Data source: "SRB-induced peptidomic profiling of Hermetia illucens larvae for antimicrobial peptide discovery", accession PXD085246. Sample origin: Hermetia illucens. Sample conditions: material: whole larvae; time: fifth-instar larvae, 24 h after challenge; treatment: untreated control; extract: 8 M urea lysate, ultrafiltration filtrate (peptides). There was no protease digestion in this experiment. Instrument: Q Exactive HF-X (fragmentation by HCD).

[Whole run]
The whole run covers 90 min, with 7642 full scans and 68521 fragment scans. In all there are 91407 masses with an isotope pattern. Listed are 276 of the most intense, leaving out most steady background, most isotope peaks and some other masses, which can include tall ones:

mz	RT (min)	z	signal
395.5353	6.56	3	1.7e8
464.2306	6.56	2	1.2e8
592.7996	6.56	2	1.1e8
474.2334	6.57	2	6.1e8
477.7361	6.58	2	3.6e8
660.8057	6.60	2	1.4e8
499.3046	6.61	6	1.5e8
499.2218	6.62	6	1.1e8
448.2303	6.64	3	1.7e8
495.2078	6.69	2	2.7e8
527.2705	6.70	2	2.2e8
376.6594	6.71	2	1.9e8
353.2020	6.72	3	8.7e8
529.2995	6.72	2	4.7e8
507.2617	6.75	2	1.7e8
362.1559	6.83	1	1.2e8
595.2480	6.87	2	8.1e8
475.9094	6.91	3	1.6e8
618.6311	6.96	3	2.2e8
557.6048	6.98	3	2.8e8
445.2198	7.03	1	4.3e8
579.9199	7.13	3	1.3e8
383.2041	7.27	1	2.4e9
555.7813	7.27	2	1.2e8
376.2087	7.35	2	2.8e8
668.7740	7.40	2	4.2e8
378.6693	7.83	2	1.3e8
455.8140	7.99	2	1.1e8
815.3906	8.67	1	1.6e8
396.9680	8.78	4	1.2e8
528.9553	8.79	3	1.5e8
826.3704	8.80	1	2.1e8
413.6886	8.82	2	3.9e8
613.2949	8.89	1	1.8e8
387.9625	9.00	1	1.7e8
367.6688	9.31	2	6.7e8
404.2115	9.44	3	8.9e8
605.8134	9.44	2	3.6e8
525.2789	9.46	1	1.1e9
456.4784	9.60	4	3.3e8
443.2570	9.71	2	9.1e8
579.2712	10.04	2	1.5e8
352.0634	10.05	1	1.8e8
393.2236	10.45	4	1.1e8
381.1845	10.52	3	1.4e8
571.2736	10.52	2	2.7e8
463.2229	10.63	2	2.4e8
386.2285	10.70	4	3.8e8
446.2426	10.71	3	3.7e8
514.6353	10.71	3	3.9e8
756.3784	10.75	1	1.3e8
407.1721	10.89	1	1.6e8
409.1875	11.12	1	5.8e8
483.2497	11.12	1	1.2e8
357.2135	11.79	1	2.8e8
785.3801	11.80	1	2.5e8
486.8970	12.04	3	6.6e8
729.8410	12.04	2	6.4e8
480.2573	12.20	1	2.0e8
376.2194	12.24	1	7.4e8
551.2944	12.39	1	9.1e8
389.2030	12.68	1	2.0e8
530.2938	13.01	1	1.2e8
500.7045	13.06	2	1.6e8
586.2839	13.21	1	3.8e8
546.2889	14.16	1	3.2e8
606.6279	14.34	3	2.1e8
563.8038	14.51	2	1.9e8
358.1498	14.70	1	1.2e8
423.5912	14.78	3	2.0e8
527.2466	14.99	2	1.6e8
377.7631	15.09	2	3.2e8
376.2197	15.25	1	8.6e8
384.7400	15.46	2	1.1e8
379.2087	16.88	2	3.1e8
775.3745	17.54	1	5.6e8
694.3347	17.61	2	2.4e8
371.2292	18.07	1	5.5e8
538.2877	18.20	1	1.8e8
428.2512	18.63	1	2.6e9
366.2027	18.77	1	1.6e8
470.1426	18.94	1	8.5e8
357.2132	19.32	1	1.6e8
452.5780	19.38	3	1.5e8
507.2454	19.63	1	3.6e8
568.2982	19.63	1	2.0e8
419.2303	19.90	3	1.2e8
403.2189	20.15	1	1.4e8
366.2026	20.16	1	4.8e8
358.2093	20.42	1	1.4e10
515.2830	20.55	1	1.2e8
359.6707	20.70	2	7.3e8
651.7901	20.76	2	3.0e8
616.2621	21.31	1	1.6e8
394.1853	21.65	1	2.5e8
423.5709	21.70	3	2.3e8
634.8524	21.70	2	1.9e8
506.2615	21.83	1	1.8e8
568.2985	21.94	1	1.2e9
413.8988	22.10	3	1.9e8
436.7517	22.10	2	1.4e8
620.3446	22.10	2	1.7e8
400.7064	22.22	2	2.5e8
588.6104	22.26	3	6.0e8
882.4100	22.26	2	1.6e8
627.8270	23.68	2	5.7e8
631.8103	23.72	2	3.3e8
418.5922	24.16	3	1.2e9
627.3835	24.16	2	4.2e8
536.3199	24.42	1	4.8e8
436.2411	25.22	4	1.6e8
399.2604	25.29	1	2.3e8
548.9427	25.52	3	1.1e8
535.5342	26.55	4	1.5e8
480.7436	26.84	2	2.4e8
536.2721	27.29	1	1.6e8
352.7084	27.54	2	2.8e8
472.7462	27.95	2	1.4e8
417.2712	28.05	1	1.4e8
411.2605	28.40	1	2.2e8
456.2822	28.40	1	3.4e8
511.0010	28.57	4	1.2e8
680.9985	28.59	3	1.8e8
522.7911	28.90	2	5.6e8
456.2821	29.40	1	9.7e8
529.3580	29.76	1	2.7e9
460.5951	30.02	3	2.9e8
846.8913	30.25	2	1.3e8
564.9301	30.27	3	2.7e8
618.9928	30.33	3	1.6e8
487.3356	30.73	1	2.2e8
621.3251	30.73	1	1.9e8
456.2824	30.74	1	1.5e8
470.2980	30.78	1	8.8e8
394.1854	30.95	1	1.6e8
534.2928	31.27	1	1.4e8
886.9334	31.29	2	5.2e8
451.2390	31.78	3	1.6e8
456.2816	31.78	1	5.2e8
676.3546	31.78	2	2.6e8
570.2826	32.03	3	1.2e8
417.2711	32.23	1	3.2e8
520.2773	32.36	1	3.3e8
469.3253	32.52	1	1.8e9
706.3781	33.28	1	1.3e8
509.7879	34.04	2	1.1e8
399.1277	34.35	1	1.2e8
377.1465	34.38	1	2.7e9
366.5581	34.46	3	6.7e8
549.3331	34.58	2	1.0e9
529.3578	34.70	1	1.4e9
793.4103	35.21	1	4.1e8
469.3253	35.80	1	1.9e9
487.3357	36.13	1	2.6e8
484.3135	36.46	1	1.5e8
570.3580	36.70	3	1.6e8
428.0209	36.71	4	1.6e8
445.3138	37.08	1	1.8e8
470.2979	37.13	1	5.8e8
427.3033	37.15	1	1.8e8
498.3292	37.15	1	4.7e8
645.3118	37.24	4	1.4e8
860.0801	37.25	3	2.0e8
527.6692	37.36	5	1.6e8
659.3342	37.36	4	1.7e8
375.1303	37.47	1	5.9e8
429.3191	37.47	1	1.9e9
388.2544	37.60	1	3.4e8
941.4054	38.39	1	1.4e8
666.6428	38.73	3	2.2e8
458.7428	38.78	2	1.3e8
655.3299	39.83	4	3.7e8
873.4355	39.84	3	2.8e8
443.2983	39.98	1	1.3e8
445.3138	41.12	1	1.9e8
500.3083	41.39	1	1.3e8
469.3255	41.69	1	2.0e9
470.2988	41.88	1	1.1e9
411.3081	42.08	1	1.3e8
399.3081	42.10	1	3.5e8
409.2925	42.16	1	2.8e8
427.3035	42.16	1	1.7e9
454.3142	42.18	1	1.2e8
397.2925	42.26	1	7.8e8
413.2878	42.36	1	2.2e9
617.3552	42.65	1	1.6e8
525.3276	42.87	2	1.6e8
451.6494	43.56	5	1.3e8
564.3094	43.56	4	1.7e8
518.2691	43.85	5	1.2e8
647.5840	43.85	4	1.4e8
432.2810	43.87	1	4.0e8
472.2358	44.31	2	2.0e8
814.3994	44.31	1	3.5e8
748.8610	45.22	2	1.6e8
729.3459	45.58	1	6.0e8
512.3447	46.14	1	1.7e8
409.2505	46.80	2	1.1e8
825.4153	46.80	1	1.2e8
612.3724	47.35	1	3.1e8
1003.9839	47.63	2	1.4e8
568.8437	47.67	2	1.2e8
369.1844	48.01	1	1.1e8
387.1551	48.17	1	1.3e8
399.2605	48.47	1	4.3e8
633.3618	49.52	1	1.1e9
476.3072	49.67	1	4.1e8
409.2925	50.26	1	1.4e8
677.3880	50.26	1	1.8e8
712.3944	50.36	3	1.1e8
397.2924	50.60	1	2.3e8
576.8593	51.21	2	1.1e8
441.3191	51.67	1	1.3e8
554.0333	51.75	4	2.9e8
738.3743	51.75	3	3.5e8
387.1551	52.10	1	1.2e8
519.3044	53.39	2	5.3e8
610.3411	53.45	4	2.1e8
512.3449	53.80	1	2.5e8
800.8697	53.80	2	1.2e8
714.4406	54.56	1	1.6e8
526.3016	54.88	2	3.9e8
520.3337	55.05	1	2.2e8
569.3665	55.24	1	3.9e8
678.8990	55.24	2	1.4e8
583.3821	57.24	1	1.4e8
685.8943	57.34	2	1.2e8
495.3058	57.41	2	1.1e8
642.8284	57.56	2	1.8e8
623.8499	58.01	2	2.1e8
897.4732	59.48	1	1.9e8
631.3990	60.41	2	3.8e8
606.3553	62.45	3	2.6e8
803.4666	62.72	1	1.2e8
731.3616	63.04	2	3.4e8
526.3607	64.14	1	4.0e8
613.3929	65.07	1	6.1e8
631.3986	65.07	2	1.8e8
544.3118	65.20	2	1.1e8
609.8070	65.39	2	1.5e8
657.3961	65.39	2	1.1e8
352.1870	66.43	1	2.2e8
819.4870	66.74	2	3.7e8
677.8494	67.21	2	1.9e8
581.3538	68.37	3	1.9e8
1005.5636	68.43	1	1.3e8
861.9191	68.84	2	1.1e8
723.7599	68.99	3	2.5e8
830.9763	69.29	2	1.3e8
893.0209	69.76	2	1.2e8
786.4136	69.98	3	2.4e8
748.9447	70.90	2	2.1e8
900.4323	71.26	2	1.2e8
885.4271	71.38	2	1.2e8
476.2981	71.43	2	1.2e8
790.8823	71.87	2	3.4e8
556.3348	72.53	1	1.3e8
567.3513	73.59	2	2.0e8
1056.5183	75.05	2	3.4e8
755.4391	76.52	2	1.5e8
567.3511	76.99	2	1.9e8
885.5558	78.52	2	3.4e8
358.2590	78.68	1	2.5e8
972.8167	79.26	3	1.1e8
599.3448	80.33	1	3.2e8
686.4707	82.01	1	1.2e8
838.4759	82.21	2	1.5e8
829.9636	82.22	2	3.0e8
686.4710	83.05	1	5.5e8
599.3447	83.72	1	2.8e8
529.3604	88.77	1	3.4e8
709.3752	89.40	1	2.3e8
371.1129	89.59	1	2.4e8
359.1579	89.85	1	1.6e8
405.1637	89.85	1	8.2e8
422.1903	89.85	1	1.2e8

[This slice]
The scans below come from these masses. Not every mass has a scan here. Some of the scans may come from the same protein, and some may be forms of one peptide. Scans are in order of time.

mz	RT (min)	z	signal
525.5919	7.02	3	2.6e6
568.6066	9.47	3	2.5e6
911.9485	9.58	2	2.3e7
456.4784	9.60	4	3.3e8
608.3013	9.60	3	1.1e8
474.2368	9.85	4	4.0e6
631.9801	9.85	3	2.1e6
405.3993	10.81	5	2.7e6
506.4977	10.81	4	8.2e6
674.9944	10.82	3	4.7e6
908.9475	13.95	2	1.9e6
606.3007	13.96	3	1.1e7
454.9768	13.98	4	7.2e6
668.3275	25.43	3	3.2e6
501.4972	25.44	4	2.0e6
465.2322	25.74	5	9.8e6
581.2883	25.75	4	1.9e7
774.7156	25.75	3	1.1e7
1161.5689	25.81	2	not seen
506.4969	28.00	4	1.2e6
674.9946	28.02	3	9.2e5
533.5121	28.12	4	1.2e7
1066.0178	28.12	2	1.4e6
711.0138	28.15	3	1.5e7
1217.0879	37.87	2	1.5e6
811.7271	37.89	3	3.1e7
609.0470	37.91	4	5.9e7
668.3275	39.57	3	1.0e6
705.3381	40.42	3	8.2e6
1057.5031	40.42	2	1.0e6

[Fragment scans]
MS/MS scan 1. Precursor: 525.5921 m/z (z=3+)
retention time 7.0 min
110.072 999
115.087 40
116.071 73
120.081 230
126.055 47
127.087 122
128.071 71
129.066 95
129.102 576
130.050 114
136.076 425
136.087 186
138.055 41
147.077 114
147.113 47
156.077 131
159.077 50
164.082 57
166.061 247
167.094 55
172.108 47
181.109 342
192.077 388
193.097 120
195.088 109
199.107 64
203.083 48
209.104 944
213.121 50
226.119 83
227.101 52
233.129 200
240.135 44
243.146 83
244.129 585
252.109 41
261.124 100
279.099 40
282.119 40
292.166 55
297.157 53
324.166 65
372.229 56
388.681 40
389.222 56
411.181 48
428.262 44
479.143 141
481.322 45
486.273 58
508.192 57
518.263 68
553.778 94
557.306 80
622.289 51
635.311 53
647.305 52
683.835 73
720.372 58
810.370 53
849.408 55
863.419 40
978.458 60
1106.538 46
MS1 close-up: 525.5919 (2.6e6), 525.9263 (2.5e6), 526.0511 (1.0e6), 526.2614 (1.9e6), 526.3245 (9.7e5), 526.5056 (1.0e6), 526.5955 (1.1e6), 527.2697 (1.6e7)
Putative peptide: AHPYKEEYANKPQ
Certainty: almost certain, 99%
Lower-ranked matches: none close
Peaks accounted for: {"y_1": 147.077, "y_2": 244.129, "y_3": 372.229, "y_4": 486.273, "y_5": 557.306, "y_6": 720.372, "y_7": 849.408, "y_8": 978.458, "y_9": 1106.538, "y_9++": 553.778, "y_10++": 635.311, "y_11++": 683.835, "b_2": 209.104, "y_1-H2O": 129.066, "y_1-NH3": 130.050, "y_2-H2O": 226.119, "y_2-NH3": 227.101, "a_2": 181.109, "int PY-CO": 233.129, "int NK": 243.146, "int PY": 261.124, "int YK": 292.166, "int PYK": 389.222, "int PYKE": 518.263, "int PYKEE": 647.305, "int PYKEEY": 810.370, "imm(H)": 110.072, "imm(Y)": 136.076}

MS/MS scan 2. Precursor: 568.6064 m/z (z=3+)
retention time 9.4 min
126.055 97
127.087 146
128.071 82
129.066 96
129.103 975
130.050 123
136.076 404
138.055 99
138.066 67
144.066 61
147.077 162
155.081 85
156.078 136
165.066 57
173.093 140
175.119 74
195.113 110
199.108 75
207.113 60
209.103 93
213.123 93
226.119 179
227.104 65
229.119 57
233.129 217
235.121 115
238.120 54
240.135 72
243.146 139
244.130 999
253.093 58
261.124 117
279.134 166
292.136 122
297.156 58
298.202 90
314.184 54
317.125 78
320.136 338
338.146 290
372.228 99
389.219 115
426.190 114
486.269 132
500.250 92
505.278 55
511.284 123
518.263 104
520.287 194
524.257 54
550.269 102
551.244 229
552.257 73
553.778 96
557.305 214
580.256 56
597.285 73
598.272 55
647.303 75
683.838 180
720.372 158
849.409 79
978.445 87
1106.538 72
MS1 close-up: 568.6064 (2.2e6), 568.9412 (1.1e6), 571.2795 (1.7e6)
Relative to scan 1, the neutral mass is about 129.04 Da heavier. The peaks in common include scan 1's y_4, y_5, y_6, y_7, y_8, y_9, y_9++ and y_11++. Moved by the same mass: that scan's b_2 to 338.146 (b_3 here).
Putative peptide: EAHPYKEEYANKPQ
Certainty: almost certain, 99%
Lower-ranked matches: none close
Peaks accounted for: {"y_1": 147.077, "y_2": 244.130, "y_3": 372.228, "y_4": 486.269, "y_5": 557.305, "y_6": 720.372, "y_7": 849.409, "y_8": 978.445, "y_9": 1106.538, "y_9++": 553.778, "y_11++": 683.838, "b_3": 338.146, "b_5": 598.272, "y_1-H2O": 129.066, "y_1-NH3": 130.050, "y_2-H2O": 226.119, "y_2-NH3": 227.104, "y_4-NH3++": 235.121, "b_3-H2O": 320.136, "b_5-H2O": 580.256, "a_2": 173.093, "int AH": 209.103, "int PY-CO": 233.129, "int NK": 243.146, "int PY": 261.124, "int ANK": 314.184, "int PYK": 389.219, "int PYKE": 518.263, "int PYKEE": 647.303, "imm(Y)": 136.076}

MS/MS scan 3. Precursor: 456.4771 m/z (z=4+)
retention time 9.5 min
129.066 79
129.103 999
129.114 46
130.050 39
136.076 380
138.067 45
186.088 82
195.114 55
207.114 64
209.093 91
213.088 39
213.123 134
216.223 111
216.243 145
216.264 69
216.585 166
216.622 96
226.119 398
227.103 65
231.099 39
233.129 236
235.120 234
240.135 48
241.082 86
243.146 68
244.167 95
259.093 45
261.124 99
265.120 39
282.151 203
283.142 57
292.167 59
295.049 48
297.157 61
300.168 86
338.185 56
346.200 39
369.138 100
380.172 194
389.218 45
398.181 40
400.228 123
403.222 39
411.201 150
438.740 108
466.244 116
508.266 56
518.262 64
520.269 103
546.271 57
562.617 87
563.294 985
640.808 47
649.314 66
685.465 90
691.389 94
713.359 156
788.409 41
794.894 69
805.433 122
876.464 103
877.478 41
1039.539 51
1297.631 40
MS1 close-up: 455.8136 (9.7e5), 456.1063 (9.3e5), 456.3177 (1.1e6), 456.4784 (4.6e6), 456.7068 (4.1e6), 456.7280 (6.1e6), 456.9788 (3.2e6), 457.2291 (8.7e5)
Putative peptide: HPYKEEYANKPQRY
Certainty: almost certain, 99%
Lower-ranked matches: none close
Peaks accounted for: {"y_2": 338.185, "y_3": 466.244, "y_4": 563.294, "y_4++": 282.151, "y_5": 691.389, "y_5++": 346.200, "y_6": 805.433, "y_6++": 403.222, "y_7": 876.464, "y_7++": 438.740, "y_8": 1039.539, "y_8++": 520.269, "y_10": 1297.631, "y_10++": 649.314, "y_11++": 713.359, "y_12++": 794.894, "y_13+++": 562.617, "b_2": 235.120, "b_3": 398.181, "y_4-NH3": 546.271, "y_6-NH3": 788.409, "y_10-NH3++": 640.808, "b_3-H2O": 380.172, "b_4-H2O": 508.266, "int AN": 186.088, "int PQ": 226.119, "int EE-CO": 231.099, "int PY-CO": 233.129, "int EE-H2O": 241.082, "int NK": 243.146, "int EE": 259.093, "int PY": 261.124, "int YK": 292.167, "int PYK": 389.218, "int PYKE": 518.262, "imm(R)": 129.114, "imm(Y)": 136.076}

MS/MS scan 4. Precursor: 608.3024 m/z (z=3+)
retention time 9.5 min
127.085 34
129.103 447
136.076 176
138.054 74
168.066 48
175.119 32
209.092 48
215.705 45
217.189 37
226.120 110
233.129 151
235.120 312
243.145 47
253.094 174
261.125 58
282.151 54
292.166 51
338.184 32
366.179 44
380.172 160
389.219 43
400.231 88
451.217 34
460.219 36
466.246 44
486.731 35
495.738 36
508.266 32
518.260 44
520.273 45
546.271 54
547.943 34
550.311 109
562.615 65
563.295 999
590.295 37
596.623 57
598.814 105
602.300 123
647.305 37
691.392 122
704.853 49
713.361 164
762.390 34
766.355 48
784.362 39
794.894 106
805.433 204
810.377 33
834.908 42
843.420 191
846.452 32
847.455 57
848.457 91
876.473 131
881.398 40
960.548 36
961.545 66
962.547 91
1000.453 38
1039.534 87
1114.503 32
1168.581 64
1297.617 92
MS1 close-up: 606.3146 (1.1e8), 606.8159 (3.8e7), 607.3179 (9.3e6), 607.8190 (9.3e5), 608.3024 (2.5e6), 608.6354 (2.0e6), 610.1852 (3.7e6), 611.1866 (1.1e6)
Same neutral mass as scan 3, at another charge and at about the same time. Recurring here: scan 3's y_6, y_7, y_8, y_8++, y_10, y_11++, y_12++ and y_13+++.
Putative peptide: HPYKEEYANKPQRY
Certainty: almost certain, 99%
Lower-ranked matches: none close
Peaks accounted for: {"y_2": 338.184, "y_3": 466.246, "y_4": 563.295, "y_4++": 282.151, "y_5": 691.392, "y_6": 805.433, "y_7": 876.473, "y_8": 1039.534, "y_8++": 520.273, "y_9": 1168.581, "y_10": 1297.617, "y_11++": 713.361, "y_12++": 794.894, "y_13++": 843.420, "y_13+++": 562.615, "b_2": 235.120, "b_6": 784.362, "y_4-NH3": 546.271, "y_11-NH3++": 704.853, "y_13-NH3++": 834.908, "b_3-H2O": 380.172, "b_4-H2O": 508.266, "b_6-H2O": 766.355, "b_8-H2O": 1000.453, "b_9-H2O": 1114.503, "prec-H2O+++": 602.300, "int PQ": 226.120, "int PY-CO": 233.129, "int NK": 243.145, "int PY": 261.125, "int YK": 292.166, "int PYK": 389.219, "int PYKE": 518.260, "int PYKEE": 647.305, "imm(Y)": 136.076}

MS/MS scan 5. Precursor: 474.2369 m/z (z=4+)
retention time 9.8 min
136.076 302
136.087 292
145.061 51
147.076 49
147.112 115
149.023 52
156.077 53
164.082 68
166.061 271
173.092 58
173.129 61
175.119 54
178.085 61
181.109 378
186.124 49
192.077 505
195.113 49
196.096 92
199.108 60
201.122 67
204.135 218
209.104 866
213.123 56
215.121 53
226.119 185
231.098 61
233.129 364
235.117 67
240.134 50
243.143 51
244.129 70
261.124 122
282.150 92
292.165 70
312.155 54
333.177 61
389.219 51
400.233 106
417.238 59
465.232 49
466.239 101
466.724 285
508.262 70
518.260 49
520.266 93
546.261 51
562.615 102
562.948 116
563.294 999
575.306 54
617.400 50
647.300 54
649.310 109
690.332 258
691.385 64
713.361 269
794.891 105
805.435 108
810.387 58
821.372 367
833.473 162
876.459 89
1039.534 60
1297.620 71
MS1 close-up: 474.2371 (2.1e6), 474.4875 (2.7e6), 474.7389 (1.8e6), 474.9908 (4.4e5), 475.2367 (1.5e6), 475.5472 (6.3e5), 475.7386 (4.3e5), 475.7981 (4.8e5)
Compared with scan 4, this peptide measures about 71.03 Da heavier. Shared peaks include that scan's y_6, y_7, y_8, y_8++, y_10, y_11++, y_12++ and y_13+++.
Putative peptide: AHPYKEEYANKPQRY
Certainty: almost certain, 99%
Lower-ranked matches: none close
Peaks accounted for: {"y_3": 466.239, "y_4": 563.294, "y_4++": 282.150, "y_5": 691.385, "y_6": 805.435, "y_7": 876.459, "y_8": 1039.534, "y_8++": 520.266, "y_10": 1297.620, "y_10++": 649.310, "y_11++": 713.361, "y_12++": 794.891, "y_13+++": 562.615, "b_2": 209.104, "b_4++": 235.117, "y_4-NH3": 546.261, "a_2": 181.109, "int PQ": 226.119, "int PY-CO": 233.129, "int NK": 243.143, "int PY": 261.124, "int YK": 292.165, "int PYK": 389.219, "int PYKE": 518.260, "int PYKEE": 647.300, "imm(Y)": 136.076, "y_13+++ M+1": 562.948}

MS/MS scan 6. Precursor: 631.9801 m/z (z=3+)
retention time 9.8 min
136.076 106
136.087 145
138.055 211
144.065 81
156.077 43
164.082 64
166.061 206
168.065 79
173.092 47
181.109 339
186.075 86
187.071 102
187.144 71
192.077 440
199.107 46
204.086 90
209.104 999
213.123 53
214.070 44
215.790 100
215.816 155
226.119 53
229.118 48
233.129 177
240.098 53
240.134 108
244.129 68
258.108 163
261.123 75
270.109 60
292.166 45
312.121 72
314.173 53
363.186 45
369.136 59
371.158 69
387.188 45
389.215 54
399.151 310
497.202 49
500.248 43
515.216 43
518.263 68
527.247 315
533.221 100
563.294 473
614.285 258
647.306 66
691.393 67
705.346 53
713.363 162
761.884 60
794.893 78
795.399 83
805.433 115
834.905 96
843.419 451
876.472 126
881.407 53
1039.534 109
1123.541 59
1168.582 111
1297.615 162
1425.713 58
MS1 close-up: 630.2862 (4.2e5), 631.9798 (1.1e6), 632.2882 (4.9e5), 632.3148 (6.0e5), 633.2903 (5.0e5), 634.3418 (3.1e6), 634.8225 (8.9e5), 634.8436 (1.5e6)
Same neutral mass as scan 5, in a different charge state and at about the same time. Shared peaks include scan 5's y_4, y_5, y_6, y_7, y_8, y_10, y_11++ and y_12++.
Putative peptide: AHPYKEEYANKPQRY
Certainty: almost certain, 99%
Lower-ranked matches: none close
Peaks accounted for: {"y_4": 563.294, "y_5": 691.393, "y_6": 805.433, "y_7": 876.472, "y_8": 1039.534, "y_9": 1168.582, "y_10": 1297.615, "y_11": 1425.713, "y_11++": 713.363, "y_12++": 794.893, "y_13++": 843.419, "b_2": 209.104, "y_13-NH3++": 834.905, "a_2": 181.109, "int PQ": 226.119, "int PY-CO": 233.129, "int PY": 261.123, "int YK": 292.166, "int KEE": 387.188, "int PYKE": 518.263, "int PYKEE": 647.306, "imm(Y)": 136.076, "y_12++ M+1": 795.399}

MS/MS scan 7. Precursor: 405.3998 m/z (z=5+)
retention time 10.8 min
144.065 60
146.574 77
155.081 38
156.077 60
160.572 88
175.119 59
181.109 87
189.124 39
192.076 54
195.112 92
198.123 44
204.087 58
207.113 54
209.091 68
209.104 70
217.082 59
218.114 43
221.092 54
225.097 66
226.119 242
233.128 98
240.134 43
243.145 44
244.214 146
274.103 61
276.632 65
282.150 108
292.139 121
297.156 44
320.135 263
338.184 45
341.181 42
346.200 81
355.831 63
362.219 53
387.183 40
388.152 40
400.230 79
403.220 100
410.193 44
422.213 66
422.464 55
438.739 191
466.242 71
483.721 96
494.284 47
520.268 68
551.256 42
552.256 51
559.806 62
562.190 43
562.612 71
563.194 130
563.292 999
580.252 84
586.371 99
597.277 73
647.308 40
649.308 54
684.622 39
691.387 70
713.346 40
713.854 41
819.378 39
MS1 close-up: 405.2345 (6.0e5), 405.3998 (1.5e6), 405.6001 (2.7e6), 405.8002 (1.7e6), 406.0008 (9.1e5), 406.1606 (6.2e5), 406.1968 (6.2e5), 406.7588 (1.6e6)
Compared with scan 5, the neutral mass is about 129.04 Da heavier. Shared peaks include scan 5's y_3, y_4, y_4++, y_5, y_8++, y_10++ and y_11++.
Putative peptide: EAHPYKEEYANKPQRY
Certainty: almost certain, 99%
Lower-ranked matches: none close
Peaks accounted for: {"y_2": 338.184, "y_3": 466.242, "y_4": 563.292, "y_4++": 282.150, "y_5": 691.387, "y_5++": 346.200, "y_6++": 403.220, "y_7++": 438.739, "y_8++": 520.268, "y_10++": 649.308, "y_11++": 713.346, "b_14+++": 562.612, "b_3-H2O": 320.135, "b_3-H2O++": 160.572, "b_5-H2O": 580.252, "b_8-H2O++": 483.721, "int AH-CO": 181.109, "int PQ-CO": 198.123, "int AH": 209.104, "int PQ": 226.119, "int NK": 243.145, "int PYKEE": 647.308, "y_11++ M+1": 713.854}

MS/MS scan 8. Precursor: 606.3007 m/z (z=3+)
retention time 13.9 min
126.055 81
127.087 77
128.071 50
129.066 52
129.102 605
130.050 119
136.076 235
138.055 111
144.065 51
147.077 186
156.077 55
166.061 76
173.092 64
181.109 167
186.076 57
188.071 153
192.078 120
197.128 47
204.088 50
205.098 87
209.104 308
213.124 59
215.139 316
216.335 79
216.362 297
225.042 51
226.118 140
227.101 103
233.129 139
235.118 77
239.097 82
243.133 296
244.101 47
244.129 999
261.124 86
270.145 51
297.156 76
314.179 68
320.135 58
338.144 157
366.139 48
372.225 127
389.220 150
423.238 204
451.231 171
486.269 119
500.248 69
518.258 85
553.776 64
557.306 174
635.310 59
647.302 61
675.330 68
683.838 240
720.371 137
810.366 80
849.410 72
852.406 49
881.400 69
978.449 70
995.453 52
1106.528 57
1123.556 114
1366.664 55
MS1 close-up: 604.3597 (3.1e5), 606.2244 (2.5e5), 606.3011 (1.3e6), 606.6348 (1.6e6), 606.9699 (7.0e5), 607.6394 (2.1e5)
Compared with scan 2, the neutral mass is about 113.08 Da heavier. Shared peaks include scan 2's y_3, y_4, y_5, y_6, y_7, y_8, y_9++ and y_11++. Shifted by that mass: that scan's b_3 to 451.231 (b_4 here).
Putative peptide: IEAHPYKEEYANKPQ
Certainty: almost certain, 99%
Lower-ranked matches: none close
Peaks accounted for: {"y_1": 147.077, "y_2": 244.129, "y_3": 372.225, "y_4": 486.269, "y_5": 557.306, "y_6": 720.371, "y_7": 849.410, "y_8": 978.449, "y_9++": 553.776, "y_10++": 635.310, "y_11": 1366.664, "y_11++": 683.838, "y_14++": 852.406, "b_2": 243.133, "b_4": 451.231, "b_4++": 226.118, "y_1-H2O": 129.066, "y_1-NH3": 130.050, "y_2-NH3": 227.101, "y_11-NH3++": 675.330, "a_2": 215.139, "a_4": 423.238, "int AH-CO": 181.109, "int AH": 209.104, "int PY-CO": 233.129, "int HP": 235.118, "int PY": 261.124, "int EAH-H2O": 320.135, "int EAH": 338.144, "int PYK": 389.220, "int PYKE": 518.258, "int PYKEE": 647.302, "int PYKEEY": 810.366, "imm(Y)": 136.076}

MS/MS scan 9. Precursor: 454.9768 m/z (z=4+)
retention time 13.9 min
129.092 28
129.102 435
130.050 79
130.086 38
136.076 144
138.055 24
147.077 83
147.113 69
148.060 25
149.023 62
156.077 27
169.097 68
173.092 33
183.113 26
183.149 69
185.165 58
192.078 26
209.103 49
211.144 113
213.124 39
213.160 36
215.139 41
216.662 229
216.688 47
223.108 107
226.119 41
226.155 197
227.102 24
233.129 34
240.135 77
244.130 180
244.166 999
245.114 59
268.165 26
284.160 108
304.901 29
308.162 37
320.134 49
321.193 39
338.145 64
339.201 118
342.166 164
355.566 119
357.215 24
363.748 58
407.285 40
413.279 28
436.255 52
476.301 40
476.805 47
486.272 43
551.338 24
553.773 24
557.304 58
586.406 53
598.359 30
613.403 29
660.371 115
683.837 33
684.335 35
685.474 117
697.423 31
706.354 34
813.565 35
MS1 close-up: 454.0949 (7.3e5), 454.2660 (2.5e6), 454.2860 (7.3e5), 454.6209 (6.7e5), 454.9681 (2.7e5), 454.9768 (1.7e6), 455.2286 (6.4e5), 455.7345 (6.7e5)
The same neutral mass as scan 8, at another charge and at about the same time. Recurring here: that scan's b_4++, y_1, y_2, y_4, y_5, y_9++ and y_11++.
Putative peptide: IEAHPYKEEYANKPQ
Certainty: highly likely, 90%
Lower-ranked matches: none close
Peaks accounted for: {"y_1": 147.077, "y_2": 244.130, "y_4": 486.272, "y_5": 557.304, "y_9++": 553.773, "y_11++": 683.837, "b_4++": 226.119, "y_1-NH3": 130.050, "y_2-NH3": 227.102, "a_2": 215.139, "imm(Y)": 136.076, "y_11++ M+1": 684.335}

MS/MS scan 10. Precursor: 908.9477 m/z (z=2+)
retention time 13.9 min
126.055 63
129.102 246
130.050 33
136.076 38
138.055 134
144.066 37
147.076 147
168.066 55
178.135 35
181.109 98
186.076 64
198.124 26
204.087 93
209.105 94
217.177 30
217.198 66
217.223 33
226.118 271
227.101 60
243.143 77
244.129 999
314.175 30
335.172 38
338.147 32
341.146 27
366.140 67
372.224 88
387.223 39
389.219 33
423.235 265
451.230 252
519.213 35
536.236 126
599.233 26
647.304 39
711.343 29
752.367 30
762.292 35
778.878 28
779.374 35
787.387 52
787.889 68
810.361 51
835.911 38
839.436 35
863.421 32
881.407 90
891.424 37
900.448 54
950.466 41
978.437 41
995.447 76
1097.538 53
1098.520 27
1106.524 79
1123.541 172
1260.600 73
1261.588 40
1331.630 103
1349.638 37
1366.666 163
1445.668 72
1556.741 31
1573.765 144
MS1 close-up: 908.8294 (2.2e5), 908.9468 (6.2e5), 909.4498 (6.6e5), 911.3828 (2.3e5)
The same neutral mass as scan 8, in a different charge state and at about the same time. Shared peaks include that scan's b_4, y_1, y_2, y_3 and y_11.
Putative peptide: IEAHPYKEEYANKPQ
Certainty: almost certain, 99%
Lower-ranked matches: none close
Peaks accounted for: {"y_1": 147.076, "y_2": 244.129, "y_3": 372.224, "y_11": 1366.666, "y_12++": 752.367, "y_13++": 787.889, "b_3": 314.175, "b_4": 451.230, "b_6": 711.343, "b_7": 839.436, "b_9": 1097.538, "b_10": 1260.600, "b_11": 1331.630, "b_12": 1445.668, "b_13": 1573.765, "b_13++": 787.387, "b_14++": 835.911, "y_1-NH3": 130.050, "y_2-H2O": 226.118, "y_2-NH3": 227.101, "y_11-NH3": 1349.638, "y_13-NH3++": 779.374, "b_8-H2O": 950.466, "b_13-NH3": 1556.741, "b_13-NH3++": 778.878, "a_4": 423.235, "int AH-CO": 181.109, "int AH": 209.105, "int EAH": 338.147, "int PYK": 389.219, "int PYKEE": 647.304, "imm(Y)": 136.076}

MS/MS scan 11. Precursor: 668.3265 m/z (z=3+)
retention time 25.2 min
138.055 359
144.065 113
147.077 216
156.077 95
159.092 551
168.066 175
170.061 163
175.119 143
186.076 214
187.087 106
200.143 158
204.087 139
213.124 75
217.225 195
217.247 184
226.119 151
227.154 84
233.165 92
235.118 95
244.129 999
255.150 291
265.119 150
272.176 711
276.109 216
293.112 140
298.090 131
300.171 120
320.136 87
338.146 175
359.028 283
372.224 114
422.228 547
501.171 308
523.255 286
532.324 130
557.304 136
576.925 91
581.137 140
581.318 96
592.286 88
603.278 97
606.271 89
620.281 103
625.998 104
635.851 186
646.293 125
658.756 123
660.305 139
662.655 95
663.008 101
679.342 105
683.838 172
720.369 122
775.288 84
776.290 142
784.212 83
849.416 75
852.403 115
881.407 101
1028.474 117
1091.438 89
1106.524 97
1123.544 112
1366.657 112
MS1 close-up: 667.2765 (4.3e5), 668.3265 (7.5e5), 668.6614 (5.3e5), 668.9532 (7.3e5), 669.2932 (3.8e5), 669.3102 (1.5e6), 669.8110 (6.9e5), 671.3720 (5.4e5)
Compared with scan 10, the neutral mass is about 186.08 Da heavier. The peaks in common include that scan's y_1, y_2, y_3 and y_11.
Putative peptide: WIEAHPYKEEYANKPQ
Certainty: almost certain, 99%
Lower-ranked matches: none close
Peaks accounted for: {"y_1": 147.077, "y_2": 244.129, "y_3": 372.224, "y_5": 557.304, "y_6": 720.369, "y_7": 849.416, "y_11": 1366.657, "y_11++": 683.838, "y_14++": 852.403, "b_2": 300.171, "y_2-H2O": 226.119, "a_2": 272.176, "prec-NH3+++": 662.655, "int EAH-H2O": 320.136, "int EAH": 338.146, "imm(W)": 159.092}

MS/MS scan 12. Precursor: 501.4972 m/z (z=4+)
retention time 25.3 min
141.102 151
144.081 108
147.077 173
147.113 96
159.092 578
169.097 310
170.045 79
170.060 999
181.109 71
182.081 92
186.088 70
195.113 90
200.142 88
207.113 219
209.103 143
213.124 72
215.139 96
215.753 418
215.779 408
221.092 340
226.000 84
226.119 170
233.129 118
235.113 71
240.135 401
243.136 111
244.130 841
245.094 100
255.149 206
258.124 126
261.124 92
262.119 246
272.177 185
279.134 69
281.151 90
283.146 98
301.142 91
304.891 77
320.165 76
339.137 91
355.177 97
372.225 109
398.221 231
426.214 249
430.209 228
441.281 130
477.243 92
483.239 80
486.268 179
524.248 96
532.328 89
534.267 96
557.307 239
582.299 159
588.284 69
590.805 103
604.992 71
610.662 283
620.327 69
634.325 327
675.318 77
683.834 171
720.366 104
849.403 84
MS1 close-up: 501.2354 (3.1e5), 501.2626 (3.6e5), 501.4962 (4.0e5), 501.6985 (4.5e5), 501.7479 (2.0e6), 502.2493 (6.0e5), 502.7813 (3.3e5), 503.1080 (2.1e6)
The same neutral mass as scan 11, at another charge and at about the same time. Shared peaks include that scan's y_1, y_2, y_3, y_5, y_6, y_7 and y_11++.
Putative peptide: WIEAHPYKEEYANKPQ
Certainty: almost certain, 99%
Lower-ranked matches: none close
Peaks accounted for: {"y_1": 147.077, "y_2": 244.130, "y_3": 372.225, "y_4": 486.268, "y_5": 557.307, "y_6": 720.366, "y_7": 849.403, "y_11++": 683.834, "y_2-H2O": 226.119, "y_11-NH3++": 675.318, "a_2": 272.177, "int YANK": 477.243, "imm(W)": 159.092}

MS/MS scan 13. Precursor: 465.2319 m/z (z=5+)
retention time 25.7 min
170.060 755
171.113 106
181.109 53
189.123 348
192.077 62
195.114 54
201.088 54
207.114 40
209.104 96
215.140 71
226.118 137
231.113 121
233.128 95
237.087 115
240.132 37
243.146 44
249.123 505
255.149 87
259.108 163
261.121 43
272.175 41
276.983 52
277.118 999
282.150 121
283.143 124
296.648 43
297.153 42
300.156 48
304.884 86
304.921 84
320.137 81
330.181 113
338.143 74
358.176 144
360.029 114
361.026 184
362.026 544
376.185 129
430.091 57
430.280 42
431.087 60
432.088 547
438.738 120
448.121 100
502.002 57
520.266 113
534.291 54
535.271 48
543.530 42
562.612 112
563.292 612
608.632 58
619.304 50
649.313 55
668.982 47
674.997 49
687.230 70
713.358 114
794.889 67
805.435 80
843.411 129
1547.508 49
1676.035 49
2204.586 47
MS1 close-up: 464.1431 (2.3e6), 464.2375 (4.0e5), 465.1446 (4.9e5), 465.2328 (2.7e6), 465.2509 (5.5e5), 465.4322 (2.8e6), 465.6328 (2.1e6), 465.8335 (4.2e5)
Compared with scan 7, this peptide measures about 299.16 Da heavier. The peaks in common include scan 7's y_4, y_4++, y_7++, y_8++, y_10++ and y_11++.
Putative peptide: WIEAHPYKEEYANKPQRY
Certainty: almost certain, 99%
Lower-ranked matches: none close
Peaks accounted for: {"y_4": 563.292, "y_4++": 282.150, "y_6": 805.435, "y_7++": 438.738, "y_8++": 520.266, "y_10++": 649.313, "y_11++": 713.358, "y_12++": 794.889, "y_13++": 843.411, "y_13+++": 562.612, "y_16+++": 674.997, "b_5-H2O": 619.304, "a_2": 272.175}

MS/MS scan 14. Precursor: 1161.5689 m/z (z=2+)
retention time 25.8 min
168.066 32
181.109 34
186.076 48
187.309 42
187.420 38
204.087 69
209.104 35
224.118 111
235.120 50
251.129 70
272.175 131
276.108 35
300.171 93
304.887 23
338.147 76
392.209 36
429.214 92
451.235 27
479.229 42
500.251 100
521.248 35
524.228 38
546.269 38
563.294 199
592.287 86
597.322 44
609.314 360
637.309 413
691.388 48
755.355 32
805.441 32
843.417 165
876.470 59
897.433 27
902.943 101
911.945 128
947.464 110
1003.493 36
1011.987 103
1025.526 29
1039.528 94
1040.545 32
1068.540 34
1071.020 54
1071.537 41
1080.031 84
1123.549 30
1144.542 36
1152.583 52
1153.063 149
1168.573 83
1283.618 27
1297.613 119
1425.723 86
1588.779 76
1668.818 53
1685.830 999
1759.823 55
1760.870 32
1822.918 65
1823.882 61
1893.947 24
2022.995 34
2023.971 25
Same neutral mass as scan 13, at another charge and at about the same time. Shared peaks include scan 13's y_4, y_6 and y_13++.
Putative peptide: WIEAHPYKEEYANKPQRY
Certainty: almost certain, 99%
Lower-ranked matches: none close
Peaks accounted for: {"y_4": 563.294, "y_5": 691.388, "y_6": 805.441, "y_7": 876.470, "y_8": 1039.528, "y_9": 1168.573, "y_10": 1297.613, "y_11": 1425.723, "y_12": 1588.779, "y_13": 1685.830, "y_13++": 843.417, "y_14": 1822.918, "y_14++": 911.945, "y_15": 1893.947, "y_15++": 947.464, "y_16": 2022.995, "y_16++": 1011.987, "y_17++": 1068.540, "b_2": 300.171, "b_3": 429.214, "b_4": 500.251, "b_5": 637.309, "b_7": 897.433, "b_8": 1025.526, "b_10": 1283.618, "b_14": 1759.823, "b_17++": 1071.020, "y_4-NH3": 546.269, "y_13-NH3": 1668.818, "y_14-H2O++": 902.943, "y_16-NH3++": 1003.493, "a_2": 272.175, "a_5": 609.314, "prec-H2O++": 1152.583, "prec-NH3++": 1153.063, "int AH-CO": 181.109, "int AH": 209.104, "int HP": 235.120, "int EAH": 338.147}

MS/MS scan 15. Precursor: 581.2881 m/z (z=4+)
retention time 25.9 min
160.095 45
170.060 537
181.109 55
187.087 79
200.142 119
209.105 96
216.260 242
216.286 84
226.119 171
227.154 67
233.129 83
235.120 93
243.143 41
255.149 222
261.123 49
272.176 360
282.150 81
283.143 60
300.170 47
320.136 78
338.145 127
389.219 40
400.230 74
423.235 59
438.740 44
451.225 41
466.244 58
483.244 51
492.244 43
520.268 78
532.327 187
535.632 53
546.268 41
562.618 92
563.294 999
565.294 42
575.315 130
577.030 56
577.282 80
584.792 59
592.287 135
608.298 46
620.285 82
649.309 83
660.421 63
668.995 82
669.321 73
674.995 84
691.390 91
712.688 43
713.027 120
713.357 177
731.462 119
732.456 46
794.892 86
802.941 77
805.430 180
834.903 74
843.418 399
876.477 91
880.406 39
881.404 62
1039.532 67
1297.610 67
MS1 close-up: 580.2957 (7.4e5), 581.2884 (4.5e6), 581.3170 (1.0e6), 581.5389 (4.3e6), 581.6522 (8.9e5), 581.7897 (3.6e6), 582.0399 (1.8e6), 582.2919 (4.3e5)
The same neutral mass as scan 14, in a different charge state and at about the same time. Recurring here: that scan's b_2, y_4, y_5, y_6, y_7, y_8, y_10 and y_13++.
Putative peptide: WIEAHPYKEEYANKPQRY
Certainty: almost certain, 99%
Lower-ranked matches: none close
Peaks accounted for: {"y_3": 466.244, "y_4": 563.294, "y_4++": 282.150, "y_5": 691.390, "y_6": 805.430, "y_7": 876.477, "y_7++": 438.740, "y_8": 1039.532, "y_8++": 520.268, "y_9++": 584.792, "y_10": 1297.610, "y_10++": 649.309, "y_11++": 713.357, "y_12++": 794.892, "y_13++": 843.418, "y_13+++": 562.618, "y_14+++": 608.298, "y_16+++": 674.995, "y_17+++": 712.688, "b_2": 300.170, "y_4-NH3": 546.268, "y_13-NH3++": 834.903, "a_2": 272.176, "prec-NH3++++": 577.030, "int AH-CO": 181.109, "int AH": 209.105, "int PQ": 226.119, "int PY-CO": 233.129, "int HP": 235.120, "int NK": 243.143, "int PY": 261.123, "int EAH-H2O": 320.136, "int EAH": 338.145, "int PYK": 389.219, "prec-NH3++++ M+1": 577.282}

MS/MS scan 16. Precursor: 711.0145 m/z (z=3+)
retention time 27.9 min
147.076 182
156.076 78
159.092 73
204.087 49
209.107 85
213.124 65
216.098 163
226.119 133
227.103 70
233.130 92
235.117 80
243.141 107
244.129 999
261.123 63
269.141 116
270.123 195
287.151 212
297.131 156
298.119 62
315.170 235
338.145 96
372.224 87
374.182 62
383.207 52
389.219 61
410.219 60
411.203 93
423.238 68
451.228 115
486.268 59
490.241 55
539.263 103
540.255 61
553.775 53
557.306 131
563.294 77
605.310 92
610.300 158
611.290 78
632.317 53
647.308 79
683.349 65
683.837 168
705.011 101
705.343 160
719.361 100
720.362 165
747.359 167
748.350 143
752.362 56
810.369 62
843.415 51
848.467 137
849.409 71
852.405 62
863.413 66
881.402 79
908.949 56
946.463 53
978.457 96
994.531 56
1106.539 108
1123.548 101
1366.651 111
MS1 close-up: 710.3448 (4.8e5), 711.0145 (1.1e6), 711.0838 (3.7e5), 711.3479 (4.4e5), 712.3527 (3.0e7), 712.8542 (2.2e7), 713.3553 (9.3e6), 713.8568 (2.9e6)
Relative to scan 12, this peptide measures about 128.06 Da heavier. Recurring here: scan 12's y_1, y_2, y_3, y_4, y_5, y_6, y_7 and y_11++.
Putative peptide: QWIEAHPYKEEYANKPQ
Certainty: almost certain, 99%
Lower-ranked matches: none close
Peaks accounted for: {"y_1": 147.076, "y_2": 244.129, "y_3": 372.224, "y_4": 486.268, "y_5": 557.306, "y_6": 720.362, "y_7": 849.409, "y_8": 978.457, "y_9": 1106.539, "y_9++": 553.775, "y_11": 1366.651, "y_11++": 683.837, "y_12++": 752.362, "y_14++": 852.405, "y_15++": 908.949, "y_2-H2O": 226.119, "y_2-NH3": 227.103, "b_2-H2O": 297.131, "b_2-NH3": 298.119, "b_3-H2O": 410.219, "b_3-NH3": 411.203, "b_4-H2O": 539.263, "b_5-H2O": 610.300, "b_5-NH3": 611.290, "b_6-H2O": 747.359, "b_6-NH3": 748.350, "b_6-H2O++": 374.182, "a_2": 287.151, "prec-H2O+++": 705.011, "prec-NH3+++": 705.343, "int PY-CO": 233.130, "int HP": 235.117, "int PY": 261.123, "int EAH": 338.145, "int PYK": 389.219, "int IEAH": 451.228, "int PYKEE": 647.308, "int PYKEEY": 810.369, "imm(W)": 159.092}

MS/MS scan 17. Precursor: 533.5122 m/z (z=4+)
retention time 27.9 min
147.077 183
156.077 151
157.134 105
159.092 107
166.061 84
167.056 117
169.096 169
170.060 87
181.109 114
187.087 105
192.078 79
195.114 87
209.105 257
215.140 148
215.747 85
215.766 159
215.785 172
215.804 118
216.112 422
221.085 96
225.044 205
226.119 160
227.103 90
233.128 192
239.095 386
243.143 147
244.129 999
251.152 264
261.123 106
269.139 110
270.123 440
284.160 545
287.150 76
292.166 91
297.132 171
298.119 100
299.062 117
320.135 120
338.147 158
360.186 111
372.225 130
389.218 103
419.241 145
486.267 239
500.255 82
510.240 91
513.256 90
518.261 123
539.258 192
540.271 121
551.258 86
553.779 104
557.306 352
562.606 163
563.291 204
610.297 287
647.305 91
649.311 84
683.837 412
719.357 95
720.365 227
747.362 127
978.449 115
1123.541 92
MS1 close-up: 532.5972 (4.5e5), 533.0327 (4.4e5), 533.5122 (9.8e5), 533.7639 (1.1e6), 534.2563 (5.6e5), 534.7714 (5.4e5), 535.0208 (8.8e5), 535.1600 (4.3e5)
The same neutral mass as scan 16, at another charge and at about the same time. Shared peaks include scan 16's y_2, y_3, y_4, y_5, y_6, y_8, y_9++ and y_11++.
Putative peptide: QWIEAHPYKEEYANKPQ
Certainty: almost certain, 99%
Lower-ranked matches: none close
Peaks accounted for: {"y_1": 147.077, "y_2": 244.129, "y_3": 372.225, "y_4": 486.267, "y_5": 557.306, "y_6": 720.365, "y_8": 978.449, "y_9++": 553.779, "y_11++": 683.837, "y_2-H2O": 226.119, "y_2-NH3": 227.103, "b_2-H2O": 297.132, "b_2-NH3": 298.119, "b_4-H2O": 539.258, "b_5-H2O": 610.297, "b_6-H2O": 747.362, "a_2": 287.150, "int EAH-H2O": 320.135, "int EAH": 338.147, "int PYK": 389.218, "int WIEA": 500.255, "int PYKE": 518.261, "int PYKEE": 647.305, "imm(W)": 159.092}

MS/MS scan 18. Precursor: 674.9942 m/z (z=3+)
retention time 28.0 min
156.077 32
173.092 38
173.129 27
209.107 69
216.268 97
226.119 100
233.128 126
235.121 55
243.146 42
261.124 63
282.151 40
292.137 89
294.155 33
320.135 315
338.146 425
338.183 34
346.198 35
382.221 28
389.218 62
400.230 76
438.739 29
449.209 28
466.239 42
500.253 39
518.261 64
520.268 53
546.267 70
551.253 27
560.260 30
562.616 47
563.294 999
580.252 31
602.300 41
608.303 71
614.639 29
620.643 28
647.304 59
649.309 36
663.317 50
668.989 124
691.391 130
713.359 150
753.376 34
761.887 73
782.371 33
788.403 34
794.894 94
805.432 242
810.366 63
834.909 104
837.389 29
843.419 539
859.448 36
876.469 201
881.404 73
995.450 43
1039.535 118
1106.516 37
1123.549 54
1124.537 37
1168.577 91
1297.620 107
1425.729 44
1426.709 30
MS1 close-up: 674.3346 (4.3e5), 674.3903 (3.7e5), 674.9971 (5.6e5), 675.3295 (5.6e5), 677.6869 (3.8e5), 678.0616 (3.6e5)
The same neutral mass as scan 7, in a different charge state, but 17 min later. Shared peaks include that scan's y_4, y_4++, y_5, y_5++, y_7++, y_8++, y_10++ and y_11++.
Putative peptide: EAHPYKEEYANKPQRY
Certainty: almost certain, 99%
Lower-ranked matches: none close
Peaks accounted for: {"y_2": 338.183, "y_3": 466.239, "y_4": 563.294, "y_4++": 282.151, "y_5": 691.391, "y_5++": 346.198, "y_6": 805.432, "y_7": 876.469, "y_7++": 438.739, "y_8": 1039.535, "y_8++": 520.268, "y_9": 1168.577, "y_10": 1297.620, "y_10++": 649.309, "y_11++": 713.359, "y_12++": 794.894, "y_13++": 843.419, "y_13+++": 562.616, "y_14+++": 608.303, "b_3": 338.146, "y_4-NH3": 546.267, "y_6-NH3": 788.403, "y_7-NH3": 859.448, "y_13-NH3++": 834.909, "b_3-H2O": 320.135, "b_5-H2O": 580.252, "b_7-H2O": 837.389, "a_2": 173.092, "prec-H2O+++": 668.989, "int PQ": 226.119, "int PY-CO": 233.128, "int HP": 235.121, "int NK": 243.146, "int PY": 261.124, "int PQR": 382.221, "int PYK": 389.218, "int PYKE": 518.261, "int PYKEE": 647.304, "int PYKEEY": 810.366}

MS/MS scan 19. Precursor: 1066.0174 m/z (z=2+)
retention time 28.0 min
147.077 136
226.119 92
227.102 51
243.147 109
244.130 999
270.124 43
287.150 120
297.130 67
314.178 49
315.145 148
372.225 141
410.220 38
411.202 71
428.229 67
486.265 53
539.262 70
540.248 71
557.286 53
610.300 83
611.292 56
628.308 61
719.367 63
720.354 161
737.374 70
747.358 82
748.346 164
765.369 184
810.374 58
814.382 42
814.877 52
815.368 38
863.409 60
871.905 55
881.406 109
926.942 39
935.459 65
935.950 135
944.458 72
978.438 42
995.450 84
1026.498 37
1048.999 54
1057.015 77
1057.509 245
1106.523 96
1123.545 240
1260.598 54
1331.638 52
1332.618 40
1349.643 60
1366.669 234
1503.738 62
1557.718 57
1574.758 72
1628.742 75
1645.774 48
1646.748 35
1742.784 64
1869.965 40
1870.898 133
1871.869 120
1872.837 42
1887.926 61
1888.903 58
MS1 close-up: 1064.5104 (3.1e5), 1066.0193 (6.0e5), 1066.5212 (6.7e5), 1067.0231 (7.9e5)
The same neutral mass as scan 17, in a different charge state and at about the same time. The peaks in common include scan 17's y_1, y_2, y_3, y_4 and y_8.
Putative peptide: QWIEAHPYKEEYANKPQ
Certainty: almost certain, 99%
Lower-ranked matches: none close
Peaks accounted for: {"y_1": 147.077, "y_2": 244.130, "y_3": 372.225, "y_4": 486.265, "y_8": 978.438, "y_11": 1366.669, "y_12": 1503.738, "b_2": 315.145, "b_3": 428.229, "b_5": 628.308, "b_6": 765.369, "b_13": 1645.774, "b_15": 1887.926, "b_15++": 944.458, "y_2-H2O": 226.119, "y_2-NH3": 227.102, "y_11-NH3": 1349.643, "b_2-H2O": 297.130, "b_3-H2O": 410.220, "b_3-NH3": 411.202, "b_4-H2O": 539.262, "b_4-NH3": 540.248, "b_5-H2O": 610.300, "b_5-NH3": 611.292, "b_6-H2O": 747.358, "b_6-NH3": 748.346, "b_12-NH3": 1557.718, "b_13-NH3": 1628.742, "b_13-H2O++": 814.382, "b_13-NH3++": 814.877, "b_14-NH3": 1742.784, "b_14-NH3++": 871.905, "b_15-NH3": 1870.898, "b_15-H2O++": 935.459, "b_15-NH3++": 935.950, "a_2": 287.150, "a_6": 737.374, "prec-H2O++": 1057.015, "prec-NH3++": 1057.509, "int NK": 243.147}

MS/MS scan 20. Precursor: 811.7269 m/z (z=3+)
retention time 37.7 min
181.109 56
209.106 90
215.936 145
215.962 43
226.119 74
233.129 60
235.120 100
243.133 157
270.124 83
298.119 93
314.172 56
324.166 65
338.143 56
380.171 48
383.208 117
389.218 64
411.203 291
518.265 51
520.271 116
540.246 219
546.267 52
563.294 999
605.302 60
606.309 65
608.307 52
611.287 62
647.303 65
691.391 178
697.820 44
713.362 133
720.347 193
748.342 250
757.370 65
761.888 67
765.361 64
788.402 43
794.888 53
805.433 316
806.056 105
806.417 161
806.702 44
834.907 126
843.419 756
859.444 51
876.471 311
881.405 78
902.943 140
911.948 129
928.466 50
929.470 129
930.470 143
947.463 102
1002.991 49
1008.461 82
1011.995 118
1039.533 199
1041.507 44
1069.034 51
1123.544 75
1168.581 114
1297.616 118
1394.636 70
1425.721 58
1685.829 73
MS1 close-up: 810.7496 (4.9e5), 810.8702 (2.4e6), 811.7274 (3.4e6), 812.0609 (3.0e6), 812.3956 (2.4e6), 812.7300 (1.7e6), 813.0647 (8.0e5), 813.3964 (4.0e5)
Relative to scan 15, the neutral mass is about 111.04 Da heavier. Recurring here: that scan's y_6, y_7, y_8, y_8++, y_10, y_11++, y_12++ and y_13++. Moved by the same mass: that scan's b_2 to 411.203 (b_3 here).
Putative peptide: (pyro)-QWIEAHPYKEEYANKPQRY
Certainty: almost certain, 99%
Lower-ranked matches: none close
Peaks accounted for: {"y_4": 563.294, "y_5": 691.391, "y_6": 805.433, "y_7": 876.471, "y_8": 1039.533, "y_8++": 520.271, "y_9": 1168.581, "y_10": 1297.616, "y_11": 1425.721, "y_11++": 713.362, "y_12++": 794.888, "y_13": 1685.829, "y_13++": 843.419, "y_14++": 911.948, "y_15++": 947.463, "y_16++": 1011.995, "b_2": 298.119, "b_3": 411.203, "b_4": 540.246, "b_5": 611.287, "b_6": 748.342, "b_8": 1008.461, "b_11": 1394.636, "b_11++": 697.820, "y_4-NH3": 546.267, "y_6-NH3": 788.402, "y_7-NH3": 859.444, "y_13-NH3++": 834.907, "y_14-H2O++": 902.943, "y_16-H2O++": 1002.991, "a_2": 270.124, "a_3": 383.208, "a_6": 720.347, "prec-NH3+++": 806.056, "int AH-CO": 181.109, "int AH": 209.106, "int PQ": 226.119, "int HP": 235.120, "int IE": 243.133, "int IEA": 314.172, "int PYK": 389.218, "int PYKE": 518.265, "int PYKEE": 647.303}

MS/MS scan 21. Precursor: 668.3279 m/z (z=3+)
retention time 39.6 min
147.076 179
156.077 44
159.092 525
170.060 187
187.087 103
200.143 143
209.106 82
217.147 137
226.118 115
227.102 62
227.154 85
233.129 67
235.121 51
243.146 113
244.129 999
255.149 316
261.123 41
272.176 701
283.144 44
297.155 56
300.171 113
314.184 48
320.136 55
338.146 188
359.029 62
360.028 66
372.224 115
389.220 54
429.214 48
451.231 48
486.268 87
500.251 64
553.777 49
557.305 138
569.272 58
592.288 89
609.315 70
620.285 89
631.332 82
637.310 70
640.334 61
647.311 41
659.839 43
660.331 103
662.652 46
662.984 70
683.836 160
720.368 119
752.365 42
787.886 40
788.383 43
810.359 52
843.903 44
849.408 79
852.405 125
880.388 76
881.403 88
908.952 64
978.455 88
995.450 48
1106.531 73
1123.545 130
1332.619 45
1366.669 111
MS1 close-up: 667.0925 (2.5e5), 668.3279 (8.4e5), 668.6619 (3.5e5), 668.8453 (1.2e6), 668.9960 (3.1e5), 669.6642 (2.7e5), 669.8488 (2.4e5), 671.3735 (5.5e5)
The same neutral mass as scan 12, at another charge, but 14 min later. Recurring here: that scan's y_1, y_2, y_3, y_4, y_5, y_6, y_7 and y_11++.
Putative peptide: WIEAHPYKEEYANKPQ
Certainty: almost certain, 99%
Lower-ranked matches: none close
Peaks accounted for: {"y_1": 147.076, "y_2": 244.129, "y_3": 372.224, "y_4": 486.268, "y_5": 557.305, "y_6": 720.368, "y_7": 849.408, "y_8": 978.455, "y_9++": 553.777, "y_11": 1366.669, "y_11++": 683.836, "y_12++": 752.365, "y_13++": 787.886, "y_14++": 852.405, "y_15++": 908.952, "b_2": 300.171, "b_3": 429.214, "b_4": 500.251, "b_5": 637.310, "y_2-H2O": 226.118, "y_2-NH3": 227.102, "y_4-NH3++": 235.121, "b_9-NH3++": 569.272, "a_2": 272.176, "a_5": 609.315, "prec-NH3+++": 662.652, "int AH": 209.106, "int PY-CO": 233.129, "int NK": 243.146, "int PY": 261.123, "int ANK": 314.184, "int EAH-H2O": 320.136, "int EAH": 338.146, "int PYK": 389.220, "int IEAH": 451.231, "imm(W)": 159.092, "prec-NH3+++ M+1": 662.984, "y_13++ M+1": 788.383}

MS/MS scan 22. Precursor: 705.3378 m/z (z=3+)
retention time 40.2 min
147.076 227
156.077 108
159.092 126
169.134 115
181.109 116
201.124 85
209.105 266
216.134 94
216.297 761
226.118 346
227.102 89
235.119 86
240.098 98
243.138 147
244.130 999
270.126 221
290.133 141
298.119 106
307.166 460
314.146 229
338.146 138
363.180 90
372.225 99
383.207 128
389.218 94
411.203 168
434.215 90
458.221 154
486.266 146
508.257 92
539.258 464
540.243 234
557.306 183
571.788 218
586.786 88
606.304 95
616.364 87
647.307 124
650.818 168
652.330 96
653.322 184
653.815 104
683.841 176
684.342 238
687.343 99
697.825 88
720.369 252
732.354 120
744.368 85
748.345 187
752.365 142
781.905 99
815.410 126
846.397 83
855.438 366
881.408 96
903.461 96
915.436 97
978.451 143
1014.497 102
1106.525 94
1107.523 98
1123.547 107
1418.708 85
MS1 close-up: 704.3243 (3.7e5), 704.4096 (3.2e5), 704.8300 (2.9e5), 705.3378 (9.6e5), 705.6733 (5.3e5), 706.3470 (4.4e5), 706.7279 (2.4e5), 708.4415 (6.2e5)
Against scan 17, the neutral mass is about 17.03 Da lighter. The peaks in common include that scan's y_1, y_2, y_3, y_4, y_5, y_6, y_8 and y_11++.
Putative peptide: (pyro)-QWIEAHPYKEEYANKPQ
Certainty: almost certain, 99%
Lower-ranked matches: none close
Peaks accounted for: {"y_1": 147.076, "y_2": 244.130, "y_3": 372.225, "y_4": 486.266, "y_5": 557.306, "y_6": 720.369, "y_8": 978.451, "y_11++": 683.841, "y_12++": 752.365, "y_15+++": 606.304, "b_2": 298.119, "b_3": 411.203, "b_4": 540.243, "b_6": 748.345, "b_11++": 697.825, "y_2-H2O": 226.118, "y_2-NH3": 227.102, "a_2": 270.126, "a_3": 383.207, "int EAH": 338.146, "int PYK": 389.218, "int PYKEE": 647.307, "imm(W)": 159.092, "y_11++ M+1": 684.342}

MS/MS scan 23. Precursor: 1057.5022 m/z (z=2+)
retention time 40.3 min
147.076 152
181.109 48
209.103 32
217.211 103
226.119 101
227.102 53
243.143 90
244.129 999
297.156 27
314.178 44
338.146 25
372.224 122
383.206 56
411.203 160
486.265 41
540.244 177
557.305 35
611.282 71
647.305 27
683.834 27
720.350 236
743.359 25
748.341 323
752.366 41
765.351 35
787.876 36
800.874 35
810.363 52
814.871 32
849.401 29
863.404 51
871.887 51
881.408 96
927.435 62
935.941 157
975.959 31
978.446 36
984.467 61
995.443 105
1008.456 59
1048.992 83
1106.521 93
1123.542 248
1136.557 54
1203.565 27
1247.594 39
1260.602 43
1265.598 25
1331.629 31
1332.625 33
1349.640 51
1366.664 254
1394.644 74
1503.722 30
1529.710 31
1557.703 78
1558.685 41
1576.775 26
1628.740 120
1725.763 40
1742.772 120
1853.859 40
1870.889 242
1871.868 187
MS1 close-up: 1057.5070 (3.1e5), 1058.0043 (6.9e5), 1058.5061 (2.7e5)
Same neutral mass as scan 22, at another charge and at about the same time. Shared peaks include that scan's y_1, y_2, y_3, y_4, y_5, y_8, y_11++ and y_12++.
Putative peptide: (pyro)-QWIEAHPYKEEYANKPQ
Certainty: almost certain, 99%
Lower-ranked matches: none close
Peaks accounted for: {"y_1": 147.076, "y_2": 244.129, "y_3": 372.224, "y_4": 486.265, "y_5": 557.305, "y_7": 849.401, "y_8": 978.446, "y_11": 1366.664, "y_11++": 683.834, "y_12": 1503.722, "y_12++": 752.366, "y_13++": 787.876, "b_3": 411.203, "b_4": 540.244, "b_5": 611.282, "b_6": 748.341, "b_8": 1008.456, "b_9": 1136.557, "b_10": 1265.598, "b_11": 1394.644, "b_12": 1557.703, "b_13": 1628.740, "b_13++": 814.871, "b_14": 1742.772, "b_14++": 871.887, "b_15": 1870.889, "b_15++": 935.941, "b_16++": 984.467, "y_2-H2O": 226.119, "y_2-NH3": 227.102, "y_11-NH3": 1349.640, "y_12-H2O++": 743.359, "b_10-H2O": 1247.594, "b_14-NH3": 1725.763, "b_15-NH3": 1853.859, "b_15-NH3++": 927.435, "b_16-NH3++": 975.959, "a_3": 383.206, "a_6": 720.350, "a_12": 1529.710, "prec-NH3++": 1048.992, "int AH-CO": 181.109, "int AH": 209.103, "int NK": 243.143, "int EAH": 338.146, "int PYKEE": 647.305, "int PYKEEY": 810.363}

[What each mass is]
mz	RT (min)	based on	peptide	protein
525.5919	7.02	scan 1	AHPYKEEYANKPQ	Pupal cuticle protein Edg-78E (A0A7R8Z2C7)
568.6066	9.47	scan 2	EAHPYKEEYANKPQ	Pupal cuticle protein Edg-78E (A0A7R8Z2C7)
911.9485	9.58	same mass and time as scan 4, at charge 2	HPYKEEYANKPQRY	Pupal cuticle protein Edg-78E (A0A7R8Z2C7)
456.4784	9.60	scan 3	HPYKEEYANKPQRY	Pupal cuticle protein Edg-78E (A0A7R8Z2C7)
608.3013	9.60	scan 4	HPYKEEYANKPQRY	Pupal cuticle protein Edg-78E (A0A7R8Z2C7)
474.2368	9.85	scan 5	AHPYKEEYANKPQRY	Pupal cuticle protein Edg-78E (A0A7R8Z2C7)
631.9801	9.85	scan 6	AHPYKEEYANKPQRY	Pupal cuticle protein Edg-78E (A0A7R8Z2C7)
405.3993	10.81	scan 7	EAHPYKEEYANKPQRY	Pupal cuticle protein Edg-78E (A0A7R8Z2C7)
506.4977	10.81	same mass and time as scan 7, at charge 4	EAHPYKEEYANKPQRY	Pupal cuticle protein Edg-78E (A0A7R8Z2C7)
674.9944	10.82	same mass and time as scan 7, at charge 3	EAHPYKEEYANKPQRY	Pupal cuticle protein Edg-78E (A0A7R8Z2C7)
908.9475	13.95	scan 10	IEAHPYKEEYANKPQ	Pupal cuticle protein Edg-78E (A0A7R8Z2C7)
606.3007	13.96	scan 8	IEAHPYKEEYANKPQ	Pupal cuticle protein Edg-78E (A0A7R8Z2C7)
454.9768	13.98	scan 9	IEAHPYKEEYANKPQ	Pupal cuticle protein Edg-78E (A0A7R8Z2C7)
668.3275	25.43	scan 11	WIEAHPYKEEYANKPQ	Pupal cuticle protein Edg-78E (A0A7R8Z2C7)
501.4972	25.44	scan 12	WIEAHPYKEEYANKPQ	Pupal cuticle protein Edg-78E (A0A7R8Z2C7)
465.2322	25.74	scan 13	WIEAHPYKEEYANKPQRY	Pupal cuticle protein Edg-78E (A0A7R8Z2C7)
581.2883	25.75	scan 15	WIEAHPYKEEYANKPQRY	Pupal cuticle protein Edg-78E (A0A7R8Z2C7)
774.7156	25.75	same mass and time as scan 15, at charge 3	WIEAHPYKEEYANKPQRY	Pupal cuticle protein Edg-78E (A0A7R8Z2C7)
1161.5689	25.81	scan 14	WIEAHPYKEEYANKPQRY	Pupal cuticle protein Edg-78E (A0A7R8Z2C7)
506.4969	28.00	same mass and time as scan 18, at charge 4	EAHPYKEEYANKPQRY	Pupal cuticle protein Edg-78E (A0A7R8Z2C7)
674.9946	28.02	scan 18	EAHPYKEEYANKPQRY	Pupal cuticle protein Edg-78E (A0A7R8Z2C7)
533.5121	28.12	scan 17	QWIEAHPYKEEYANKPQ	Pupal cuticle protein Edg-78E (A0A7R8Z2C7)
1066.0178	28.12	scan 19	QWIEAHPYKEEYANKPQ	Pupal cuticle protein Edg-78E (A0A7R8Z2C7)
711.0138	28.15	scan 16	QWIEAHPYKEEYANKPQ	Pupal cuticle protein Edg-78E (A0A7R8Z2C7)
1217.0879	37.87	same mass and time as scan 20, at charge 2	(pyro)-QWIEAHPYKEEYANKPQRY	Pupal cuticle protein Edg-78E (A0A7R8Z2C7)
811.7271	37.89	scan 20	(pyro)-QWIEAHPYKEEYANKPQRY	Pupal cuticle protein Edg-78E (A0A7R8Z2C7)
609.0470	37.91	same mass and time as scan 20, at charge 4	(pyro)-QWIEAHPYKEEYANKPQRY	Pupal cuticle protein Edg-78E (A0A7R8Z2C7)
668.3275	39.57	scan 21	WIEAHPYKEEYANKPQ	Pupal cuticle protein Edg-78E (A0A7R8Z2C7)
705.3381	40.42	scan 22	(pyro)-QWIEAHPYKEEYANKPQ	Pupal cuticle protein Edg-78E (A0A7R8Z2C7)
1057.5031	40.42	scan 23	(pyro)-QWIEAHPYKEEYANKPQ	Pupal cuticle protein Edg-78E (A0A7R8Z2C7)

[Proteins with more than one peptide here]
- Scans 1, 2, 3, 4, 5, 6, 7, 8, 9, 10, 11, 12, 13, 14, 15, 16, 17, 18, 19, 20, 21, 22 and 23: 10 peptides of Pupal cuticle protein Edg-78E (HERILL_LOCUS13159, A0A7R8Z2C7). These scans cover residues 111-129 of its 129 residues.